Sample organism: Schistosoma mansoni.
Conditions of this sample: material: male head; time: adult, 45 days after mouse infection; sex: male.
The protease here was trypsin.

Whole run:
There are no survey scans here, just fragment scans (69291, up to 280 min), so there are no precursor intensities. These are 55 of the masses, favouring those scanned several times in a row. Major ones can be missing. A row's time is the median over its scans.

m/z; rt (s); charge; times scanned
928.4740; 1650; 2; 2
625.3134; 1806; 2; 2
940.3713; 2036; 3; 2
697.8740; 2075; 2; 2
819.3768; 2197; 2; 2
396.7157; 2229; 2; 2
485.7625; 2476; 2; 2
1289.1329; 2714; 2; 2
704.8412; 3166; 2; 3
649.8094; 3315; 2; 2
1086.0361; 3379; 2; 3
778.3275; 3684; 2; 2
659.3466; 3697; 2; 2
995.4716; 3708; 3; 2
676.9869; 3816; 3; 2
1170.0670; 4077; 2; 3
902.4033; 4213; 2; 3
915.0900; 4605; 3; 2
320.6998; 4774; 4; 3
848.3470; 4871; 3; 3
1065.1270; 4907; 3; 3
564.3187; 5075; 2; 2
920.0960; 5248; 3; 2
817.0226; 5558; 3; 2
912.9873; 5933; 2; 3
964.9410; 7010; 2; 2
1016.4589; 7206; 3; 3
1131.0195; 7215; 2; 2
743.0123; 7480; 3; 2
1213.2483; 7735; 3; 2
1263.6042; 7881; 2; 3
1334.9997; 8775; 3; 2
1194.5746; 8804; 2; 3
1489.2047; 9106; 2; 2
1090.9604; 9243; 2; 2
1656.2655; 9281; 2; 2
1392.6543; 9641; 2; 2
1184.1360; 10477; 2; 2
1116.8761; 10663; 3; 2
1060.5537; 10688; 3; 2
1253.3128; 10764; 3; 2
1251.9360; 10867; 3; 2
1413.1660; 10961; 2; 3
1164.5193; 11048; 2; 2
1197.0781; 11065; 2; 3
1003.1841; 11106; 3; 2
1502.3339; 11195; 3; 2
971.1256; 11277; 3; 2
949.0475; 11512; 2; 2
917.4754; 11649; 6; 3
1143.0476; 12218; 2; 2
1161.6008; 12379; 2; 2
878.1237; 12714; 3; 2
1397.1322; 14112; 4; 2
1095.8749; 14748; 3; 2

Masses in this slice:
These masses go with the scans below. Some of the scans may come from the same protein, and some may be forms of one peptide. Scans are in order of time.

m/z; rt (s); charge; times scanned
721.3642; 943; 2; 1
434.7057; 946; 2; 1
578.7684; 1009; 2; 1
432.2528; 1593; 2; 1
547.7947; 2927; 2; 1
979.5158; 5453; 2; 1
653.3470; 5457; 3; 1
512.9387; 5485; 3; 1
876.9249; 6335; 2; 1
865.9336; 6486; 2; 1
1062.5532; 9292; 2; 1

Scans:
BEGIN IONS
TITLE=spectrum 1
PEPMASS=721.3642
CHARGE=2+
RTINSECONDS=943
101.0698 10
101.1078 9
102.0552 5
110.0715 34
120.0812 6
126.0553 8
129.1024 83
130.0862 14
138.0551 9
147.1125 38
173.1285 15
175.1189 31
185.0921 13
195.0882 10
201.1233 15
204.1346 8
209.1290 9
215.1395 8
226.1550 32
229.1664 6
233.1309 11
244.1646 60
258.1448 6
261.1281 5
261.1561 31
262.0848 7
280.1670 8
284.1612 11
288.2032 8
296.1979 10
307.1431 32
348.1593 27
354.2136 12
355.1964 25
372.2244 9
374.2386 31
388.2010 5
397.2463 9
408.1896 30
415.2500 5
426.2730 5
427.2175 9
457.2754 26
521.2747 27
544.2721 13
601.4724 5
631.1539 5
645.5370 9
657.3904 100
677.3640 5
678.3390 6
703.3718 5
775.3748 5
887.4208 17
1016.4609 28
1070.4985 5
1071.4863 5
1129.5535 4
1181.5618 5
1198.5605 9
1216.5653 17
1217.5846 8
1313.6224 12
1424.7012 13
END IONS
Peptide: KPSIETNQGDQPK
P(correct): 99%
From: Smdr2 (A0A3Q0KG70)
Ions assigned: {"101.0698": "immonium Q", "101.1078": "a1", "102.0552": "immonium E", "129.1024": "y1-H2O", "130.0862": "y1-NH3", "147.1125": "y1", "209.1290": "b2-NH3", "226.1550": "b2", "244.1646": "y2", "354.2136": "y3-H2O", "355.1964": "y3-NH3", "372.2244": "y3", "426.2730": "b4", "427.2175": "PSIE internal", "544.2721": "y5", "887.4208": "y8", "1016.4609": "y9", "1070.4985": "b10", "1129.5535": "y10", "1181.5618": "b11-NH3", "1198.5605": "b11", "1216.5653": "y11", "1313.6224": "y12"}

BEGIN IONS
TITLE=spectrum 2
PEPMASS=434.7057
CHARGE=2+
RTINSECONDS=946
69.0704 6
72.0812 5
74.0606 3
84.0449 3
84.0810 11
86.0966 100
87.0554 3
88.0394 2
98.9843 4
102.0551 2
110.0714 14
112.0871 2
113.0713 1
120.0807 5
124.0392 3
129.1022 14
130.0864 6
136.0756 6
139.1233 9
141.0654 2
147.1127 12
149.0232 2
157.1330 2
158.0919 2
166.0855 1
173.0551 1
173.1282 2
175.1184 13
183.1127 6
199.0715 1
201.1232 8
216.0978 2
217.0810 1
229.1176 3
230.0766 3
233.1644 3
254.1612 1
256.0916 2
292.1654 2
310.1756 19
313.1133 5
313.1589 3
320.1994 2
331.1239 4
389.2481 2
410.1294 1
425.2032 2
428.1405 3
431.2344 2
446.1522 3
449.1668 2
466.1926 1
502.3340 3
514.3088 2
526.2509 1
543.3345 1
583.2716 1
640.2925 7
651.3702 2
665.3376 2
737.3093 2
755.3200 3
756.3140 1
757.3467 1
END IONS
Peptide: IDGGTDYK
P(correct): 99%
From: L-lactate dehydrogenase (G4VQZ5)
Ions assigned: {"74.0606": "immonium T", "84.0810": "immonium K-NH3", "86.0966": "immonium L/I", "88.0394": "immonium D", "129.1022": "y1-H2O", "130.0864": "y1-NH3", "136.0756": "immonium Y", "147.1127": "y1", "173.0551": "DG internal", "199.0715": "TD-H2O internal", "201.1232": "a2", "216.0978": "GGT internal", "217.0810": "TD internal", "229.1176": "b2", "230.0766": "DGG internal", "292.1654": "y2-H2O", "310.1756": "y2", "331.1239": "DGGT internal", "425.2032": "y3", "526.2509": "y4", "583.2716": "y5", "640.2925": "y6", "737.3093": "y7-H2O", "755.3200": "y7"}

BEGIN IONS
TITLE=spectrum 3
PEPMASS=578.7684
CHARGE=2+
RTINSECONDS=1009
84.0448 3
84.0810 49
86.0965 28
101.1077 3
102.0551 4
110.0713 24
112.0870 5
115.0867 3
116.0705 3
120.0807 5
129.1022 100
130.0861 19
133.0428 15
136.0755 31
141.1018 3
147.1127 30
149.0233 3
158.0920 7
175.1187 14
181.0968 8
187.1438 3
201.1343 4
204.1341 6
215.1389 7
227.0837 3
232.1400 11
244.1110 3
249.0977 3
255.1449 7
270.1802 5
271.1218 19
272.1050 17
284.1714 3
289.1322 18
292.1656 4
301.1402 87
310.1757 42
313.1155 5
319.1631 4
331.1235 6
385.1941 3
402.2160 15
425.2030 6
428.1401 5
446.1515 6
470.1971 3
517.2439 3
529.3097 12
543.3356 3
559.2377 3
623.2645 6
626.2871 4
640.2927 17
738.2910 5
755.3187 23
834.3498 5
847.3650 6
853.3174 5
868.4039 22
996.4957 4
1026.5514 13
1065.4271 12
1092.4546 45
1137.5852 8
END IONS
Relative to scan 2, this peptide measures about 288.13 Da heavier. Recurring here: scan 2's y1, y2, y3, y6 and y7. Moved by the same mass: scan 2's b2 to 517.2439 (b4 here).
Peptide: C[+57.0215]KIDGGTDYK
P(correct): 99%
From: L-lactate dehydrogenase (G4VQZ5)
Ions assigned: {"84.0810": "immonium K-NH3", "86.0965": "immonium L/I", "101.1077": "immonium K", "129.1022": "y1-H2O", "130.0861": "y1-NH3", "133.0428": "a1", "136.0755": "immonium Y", "147.1127": "y1", "271.1218": "b2-H2O", "272.1050": "b2-NH3", "289.1322": "b2", "292.1656": "y2-H2O", "310.1757": "y2", "331.1235": "DGGT internal", "385.1941": "b3-NH3", "402.2160": "b3", "425.2030": "y3", "517.2439": "b4", "623.2645": "y6-NH3", "640.2927": "y6", "738.2910": "y7-NH3", "755.3187": "y7", "847.3650": "b8", "868.4039": "y8", "996.4957": "y9"}

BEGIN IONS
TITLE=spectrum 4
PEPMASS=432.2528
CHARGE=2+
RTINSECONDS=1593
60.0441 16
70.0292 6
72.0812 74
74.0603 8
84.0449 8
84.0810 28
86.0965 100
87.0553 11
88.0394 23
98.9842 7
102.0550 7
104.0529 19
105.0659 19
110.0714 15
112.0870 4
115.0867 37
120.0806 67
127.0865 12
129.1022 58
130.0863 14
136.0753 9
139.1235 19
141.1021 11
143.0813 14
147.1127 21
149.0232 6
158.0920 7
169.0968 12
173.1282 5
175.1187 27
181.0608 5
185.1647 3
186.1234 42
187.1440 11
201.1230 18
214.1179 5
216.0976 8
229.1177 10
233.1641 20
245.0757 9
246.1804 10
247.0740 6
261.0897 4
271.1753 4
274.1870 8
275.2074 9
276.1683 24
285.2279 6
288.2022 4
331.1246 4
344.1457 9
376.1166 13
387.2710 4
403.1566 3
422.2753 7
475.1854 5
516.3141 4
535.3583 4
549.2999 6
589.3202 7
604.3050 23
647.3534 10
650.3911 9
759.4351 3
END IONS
Peptide: NVDIFKK
P(correct): 99%
From: L-lactate dehydrogenase (G4VQZ5)
Ions assigned: {"72.0812": "immonium V", "84.0810": "immonium K-NH3", "86.0965": "immonium L/I", "87.0553": "a1", "88.0394": "immonium D", "120.0806": "immonium F", "129.1022": "y1-H2O", "130.0863": "y1-NH3", "147.1127": "y1", "186.1234": "a2", "214.1179": "b2", "275.2074": "y2", "422.2753": "y3", "535.3583": "y4", "650.3911": "y5"}

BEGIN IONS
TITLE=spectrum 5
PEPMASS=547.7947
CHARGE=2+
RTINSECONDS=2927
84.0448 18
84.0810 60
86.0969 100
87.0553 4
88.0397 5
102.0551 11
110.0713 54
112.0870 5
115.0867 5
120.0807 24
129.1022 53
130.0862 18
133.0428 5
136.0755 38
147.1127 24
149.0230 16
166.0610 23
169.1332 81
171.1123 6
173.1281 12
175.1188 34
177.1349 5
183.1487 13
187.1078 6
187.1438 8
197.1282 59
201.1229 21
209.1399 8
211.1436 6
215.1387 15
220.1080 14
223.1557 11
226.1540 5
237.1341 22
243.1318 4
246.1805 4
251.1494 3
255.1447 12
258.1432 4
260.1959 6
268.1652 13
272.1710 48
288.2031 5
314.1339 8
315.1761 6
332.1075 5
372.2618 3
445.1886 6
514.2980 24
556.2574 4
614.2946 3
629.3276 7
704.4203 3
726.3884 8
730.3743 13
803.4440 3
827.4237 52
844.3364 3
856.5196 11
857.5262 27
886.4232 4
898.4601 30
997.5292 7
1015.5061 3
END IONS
Peptide: PVAPTDIEPR
P(correct): 99%
From: L-lactate dehydrogenase (G4VQZ5)
Ions assigned: {"84.0448": "immonium E-H2O", "86.0969": "immonium L/I", "88.0397": "immonium D", "102.0551": "immonium E", "112.0870": "immonium R-NH3", "169.1332": "a2", "171.1123": "VA internal", "175.1188": "y1", "197.1282": "b2", "215.1387": "IE-CO internal", "243.1318": "IE internal", "255.1447": "y2-NH3", "268.1652": "b3", "272.1710": "y2", "314.1339": "PTD internal", "514.2980": "y4", "556.2574": "PTDIE internal", "629.3276": "y5", "730.3743": "y6", "827.4237": "y7", "898.4601": "y8", "997.5292": "y9"}

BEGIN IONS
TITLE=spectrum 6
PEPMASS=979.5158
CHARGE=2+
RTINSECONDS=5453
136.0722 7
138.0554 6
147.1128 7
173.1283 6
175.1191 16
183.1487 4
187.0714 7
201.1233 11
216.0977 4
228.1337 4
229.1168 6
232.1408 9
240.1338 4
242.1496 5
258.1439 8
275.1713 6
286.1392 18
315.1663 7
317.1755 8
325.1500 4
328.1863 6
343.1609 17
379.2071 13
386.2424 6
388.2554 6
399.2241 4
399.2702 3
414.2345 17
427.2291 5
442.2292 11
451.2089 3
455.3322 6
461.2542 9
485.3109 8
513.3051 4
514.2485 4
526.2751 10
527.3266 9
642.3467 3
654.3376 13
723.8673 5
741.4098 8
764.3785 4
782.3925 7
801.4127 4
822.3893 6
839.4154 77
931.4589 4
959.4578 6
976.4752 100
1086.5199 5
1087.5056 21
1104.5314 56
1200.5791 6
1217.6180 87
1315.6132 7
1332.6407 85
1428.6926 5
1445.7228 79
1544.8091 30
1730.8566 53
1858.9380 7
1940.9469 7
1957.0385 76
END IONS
Peptide: VKGEVLDLQHGQQFFGR
P(correct): 99%
From: L-lactate dehydrogenase (G4VQZ5)
Ions assigned: {"175.1191": "y1", "187.0714": "GE internal", "201.1233": "EV-CO internal", "229.1168": "EV internal", "232.1408": "y2", "242.1496": "LQ internal", "286.1392": "GEV internal", "315.1663": "KGE internal", "328.1863": "VLD internal", "379.2071": "y3", "386.2424": "a4", "399.2241": "GEVL internal", "414.2345": "b4", "485.3109": "a5", "513.3051": "b5", "526.2751": "y4", "654.3376": "y5", "741.4098": "b7", "764.3785": "y13-NH3^2", "782.3925": "y6", "822.3893": "y7-NH3", "839.4154": "y7", "959.4578": "y8-NH3", "976.4752": "y8", "1087.5056": "y9-NH3", "1104.5314": "y9", "1200.5791": "y10-NH3", "1217.6180": "y10", "1315.6132": "y11-NH3", "1332.6407": "y11", "1428.6926": "y12-NH3", "1445.7228": "y12", "1544.8091": "y13", "1730.8566": "y15", "1858.9380": "y16"}

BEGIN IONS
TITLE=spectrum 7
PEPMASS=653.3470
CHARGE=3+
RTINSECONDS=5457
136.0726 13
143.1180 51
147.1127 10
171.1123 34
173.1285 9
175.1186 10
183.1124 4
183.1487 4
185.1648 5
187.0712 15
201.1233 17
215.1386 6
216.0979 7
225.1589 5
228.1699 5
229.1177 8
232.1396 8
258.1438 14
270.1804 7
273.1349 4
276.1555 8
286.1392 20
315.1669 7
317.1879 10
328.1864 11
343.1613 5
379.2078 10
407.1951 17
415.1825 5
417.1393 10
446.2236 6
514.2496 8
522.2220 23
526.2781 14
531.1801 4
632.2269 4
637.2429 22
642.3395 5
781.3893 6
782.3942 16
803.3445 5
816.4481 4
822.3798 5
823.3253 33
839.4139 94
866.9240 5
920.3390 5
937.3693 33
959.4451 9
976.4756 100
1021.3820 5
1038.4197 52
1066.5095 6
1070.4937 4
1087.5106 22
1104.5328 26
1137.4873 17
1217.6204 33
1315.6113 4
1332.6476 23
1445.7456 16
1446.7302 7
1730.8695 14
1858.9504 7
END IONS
The same neutral mass as scan 6, at another charge and at about the same time. Recurring here: that scan's y7, y8, y9, y10, y11, y12, y15 and y16.
Peptide: VKGEVLDLQHGQQFFGR
P(correct): 99%
From: L-lactate dehydrogenase (G4VQZ5)
Ions assigned: {"175.1186": "y1", "187.0712": "GE internal", "201.1233": "EV-CO internal", "228.1699": "b2", "229.1177": "EV internal", "232.1396": "y2", "286.1392": "GEV internal", "315.1669": "KGE internal", "328.1864": "VLD internal", "379.2078": "y3", "526.2781": "y4", "782.3942": "y6", "822.3798": "y7-NH3", "839.4139": "y7", "959.4451": "y8-NH3", "976.4756": "y8", "1087.5106": "y9-NH3", "1104.5328": "y9", "1217.6204": "y10", "1315.6113": "y11-NH3", "1332.6476": "y11", "1445.7456": "y12", "1730.8695": "y15", "1858.9504": "y16"}

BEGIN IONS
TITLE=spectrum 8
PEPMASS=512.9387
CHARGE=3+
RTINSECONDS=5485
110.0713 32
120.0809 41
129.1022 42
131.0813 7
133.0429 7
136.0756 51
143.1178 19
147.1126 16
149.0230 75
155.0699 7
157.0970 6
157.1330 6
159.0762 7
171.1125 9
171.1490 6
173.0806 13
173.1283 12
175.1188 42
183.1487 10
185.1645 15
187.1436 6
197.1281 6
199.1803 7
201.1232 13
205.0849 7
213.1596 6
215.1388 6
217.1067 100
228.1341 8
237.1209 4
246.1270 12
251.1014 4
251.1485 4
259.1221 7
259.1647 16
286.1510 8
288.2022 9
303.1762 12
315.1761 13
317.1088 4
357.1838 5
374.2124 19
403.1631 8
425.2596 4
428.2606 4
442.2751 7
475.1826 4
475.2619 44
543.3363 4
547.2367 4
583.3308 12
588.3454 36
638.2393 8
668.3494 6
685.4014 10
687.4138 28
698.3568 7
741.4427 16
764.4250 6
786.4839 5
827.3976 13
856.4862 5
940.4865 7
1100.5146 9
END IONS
Peptide: YSANSDIVVITAGAR
P(correct): 99%
From: L-lactate dehydrogenase (G4VQZ5)
Ions assigned: {"136.0756": "immonium Y", "175.1188": "y1", "251.1014": "b2", "286.1510": "y3-NH3", "303.1762": "y3", "317.1088": "NSD internal", "357.1838": "y4-NH3", "374.2124": "y4", "475.2619": "y5", "588.3454": "y6", "638.2393": "b6", "687.4138": "y7", "786.4839": "y8"}

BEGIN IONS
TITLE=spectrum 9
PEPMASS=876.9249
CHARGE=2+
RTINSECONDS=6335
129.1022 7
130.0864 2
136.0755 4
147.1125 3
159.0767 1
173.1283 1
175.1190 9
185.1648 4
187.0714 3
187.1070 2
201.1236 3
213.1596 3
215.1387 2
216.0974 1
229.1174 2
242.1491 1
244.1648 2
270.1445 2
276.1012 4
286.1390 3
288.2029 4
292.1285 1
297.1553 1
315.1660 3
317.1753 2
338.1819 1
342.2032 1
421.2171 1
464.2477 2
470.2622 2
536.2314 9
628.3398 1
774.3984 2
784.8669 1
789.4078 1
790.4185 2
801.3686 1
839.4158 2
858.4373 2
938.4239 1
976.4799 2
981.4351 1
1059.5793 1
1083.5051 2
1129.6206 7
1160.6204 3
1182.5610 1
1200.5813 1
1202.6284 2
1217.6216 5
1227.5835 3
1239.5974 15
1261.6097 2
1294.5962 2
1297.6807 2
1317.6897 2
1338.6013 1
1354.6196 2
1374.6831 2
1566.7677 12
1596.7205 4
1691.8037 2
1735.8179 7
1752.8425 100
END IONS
Against scan 6, this peptide measures about 205.18 Da lighter. The peaks in common include scan 6's y1, y7, y8 and y10. Shifted by that mass: that scan's b7 to 536.2314 (b5 here).
Peptide: GEVLDLQHGQQFFGR + a sodium ion in place of a proton (+21.982 Da) (site open)
P(correct): 90%
From: L-lactate dehydrogenase (G4VQZ5)
Ions assigned: {"159.0767": "a2", "175.1190": "y1", "187.0714": "b2", "286.1390": "b3", "536.2314": "b5", "839.4158": "y7", "976.4799": "y8", "1200.5813": "y10-NH3", "1217.6216": "y10", "1227.5835": "b11", "1354.6196": "y11", "1566.7677": "y13", "1752.8425": "p"}

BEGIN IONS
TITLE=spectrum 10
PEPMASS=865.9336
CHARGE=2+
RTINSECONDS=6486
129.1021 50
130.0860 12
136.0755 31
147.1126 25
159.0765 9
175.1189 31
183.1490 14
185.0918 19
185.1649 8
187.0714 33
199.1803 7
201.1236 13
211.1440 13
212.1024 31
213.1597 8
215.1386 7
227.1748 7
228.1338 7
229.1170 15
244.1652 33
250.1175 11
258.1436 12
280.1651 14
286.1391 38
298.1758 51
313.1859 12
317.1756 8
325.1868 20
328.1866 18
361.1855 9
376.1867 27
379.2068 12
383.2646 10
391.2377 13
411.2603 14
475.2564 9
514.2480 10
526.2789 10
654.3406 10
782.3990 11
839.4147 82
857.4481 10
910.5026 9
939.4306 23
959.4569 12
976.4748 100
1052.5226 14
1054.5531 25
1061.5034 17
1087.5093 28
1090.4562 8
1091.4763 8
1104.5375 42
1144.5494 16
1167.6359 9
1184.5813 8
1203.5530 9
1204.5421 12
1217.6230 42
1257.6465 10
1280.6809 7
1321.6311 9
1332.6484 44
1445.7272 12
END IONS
Against scan 9, the neutral mass is about 21.98 Da lighter. Shared peaks include that scan's b2, b3, y1, y7, y8 and y10. Moved by the same mass: that scan's b5 to 514.2480, y11 to 1332.6484.
Peptide: GEVLDLQHGQQFFGR
P(correct): 99%
From: L-lactate dehydrogenase (G4VQZ5)
Ions assigned: {"159.0765": "a2", "175.1189": "y1", "185.1649": "VL-CO internal", "187.0714": "b2", "201.1236": "EV-CO internal", "213.1597": "VL internal", "229.1170": "EV internal", "258.1436": "a3", "286.1391": "b3", "328.1866": "VLD internal", "379.2068": "y3", "514.2480": "b5", "526.2789": "y4", "654.3406": "y5", "782.3990": "y6", "839.4147": "y7", "959.4569": "y8-NH3", "976.4748": "y8", "1087.5093": "y9-NH3", "1104.5375": "y9", "1217.6230": "y10", "1332.6484": "y11", "1445.7272": "y12"}

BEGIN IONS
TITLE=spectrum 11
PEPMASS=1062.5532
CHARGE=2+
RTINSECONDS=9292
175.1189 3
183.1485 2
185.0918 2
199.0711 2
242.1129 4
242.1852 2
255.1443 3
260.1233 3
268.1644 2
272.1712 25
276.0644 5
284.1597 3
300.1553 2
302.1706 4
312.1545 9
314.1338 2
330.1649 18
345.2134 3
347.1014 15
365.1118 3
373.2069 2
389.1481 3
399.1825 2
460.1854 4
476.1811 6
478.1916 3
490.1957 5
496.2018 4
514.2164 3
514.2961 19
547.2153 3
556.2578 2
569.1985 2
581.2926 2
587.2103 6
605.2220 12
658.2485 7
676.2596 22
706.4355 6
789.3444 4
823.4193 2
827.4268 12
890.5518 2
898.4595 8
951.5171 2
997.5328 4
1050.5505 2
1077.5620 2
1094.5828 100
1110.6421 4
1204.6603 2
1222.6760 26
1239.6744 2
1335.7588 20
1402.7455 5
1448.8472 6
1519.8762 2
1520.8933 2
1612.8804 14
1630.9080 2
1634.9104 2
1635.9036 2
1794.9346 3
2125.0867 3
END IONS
Compared with scan 5, the neutral mass is about 1029.52 Da heavier. Recurring here: that scan's y1, y2, y4, y7, y8 and y9.
Peptide: [+42.0106]-SSIC[+57.0215]DALLKPVAPTDIEPR
P(correct): 99%
From: L-lactate dehydrogenase (G4VQZ5)
Ions assigned: {"175.1189": "y1", "199.0711": "b2-H2O", "242.1852": "LK internal", "255.1443": "y2-NH3", "268.1644": "PVA internal", "272.1712": "y2", "276.0644": "C[+57.0215]D internal", "300.1553": "DAL internal", "302.1706": "a3", "312.1545": "b3-H2O", "314.1338": "PTD internal", "330.1649": "b3", "347.1014": "C[+57.0215]DA internal", "389.1481": "IC[+57.0215]D internal", "460.1854": "IC[+57.0215]DA internal", "476.1811": "SIC[+57.0215]D internal", "490.1957": "b4", "514.2961": "y4", "556.2578": "PTDIE internal", "581.2926": "PVAPTD internal", "587.2103": "b5-H2O", "605.2220": "b5", "658.2485": "b6-H2O", "676.2596": "b6", "789.3444": "b7", "827.4268": "y7", "898.4595": "y8", "997.5328": "y9", "1077.5620": "y10-NH3", "1094.5828": "y10", "1204.6603": "y11-H2O", "1222.6760": "y11", "1335.7588": "y12", "1448.8472": "y13", "1519.8762": "y14", "1634.9104": "y15", "1635.9036": "y15 iso1", "1794.9346": "y16"}

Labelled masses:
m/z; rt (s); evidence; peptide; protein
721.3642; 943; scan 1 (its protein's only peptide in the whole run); KPSIETNQGDQPK; Smdr2 (A0A3Q0KG70) (rests on one peptide)
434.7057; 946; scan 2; IDGGTDYK; L-lactate dehydrogenase (G4VQZ5)
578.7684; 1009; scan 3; C[+57.0215]KIDGGTDYK; L-lactate dehydrogenase (G4VQZ5)
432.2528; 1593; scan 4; NVDIFKK; L-lactate dehydrogenase (G4VQZ5)
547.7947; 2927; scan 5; PVAPTDIEPR; L-lactate dehydrogenase (G4VQZ5)
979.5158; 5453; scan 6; VKGEVLDLQHGQQFFGR; L-lactate dehydrogenase (G4VQZ5)
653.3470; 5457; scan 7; VKGEVLDLQHGQQFFGR; L-lactate dehydrogenase (G4VQZ5)
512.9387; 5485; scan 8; YSANSDIVVITAGAR; L-lactate dehydrogenase (G4VQZ5)
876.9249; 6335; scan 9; GEVLDLQHGQQFFGR with a sodium ion in place of a proton (+21.982 Da) (unlocalised); L-lactate dehydrogenase (G4VQZ5)
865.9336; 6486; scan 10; GEVLDLQHGQQFFGR; L-lactate dehydrogenase (G4VQZ5)
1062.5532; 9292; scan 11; [+42.0106]-SSIC[+57.0215]DALLKPVAPTDIEPR; L-lactate dehydrogenase (G4VQZ5)

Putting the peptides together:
- Scans 2, 3, 4, 5, 6, 7, 8, 9, 10 and 11: 8 peptides of L-lactate dehydrogenase (G4VQZ5). These scans cover residues 2-20, 58-99 and 113-119 of its 332 residues.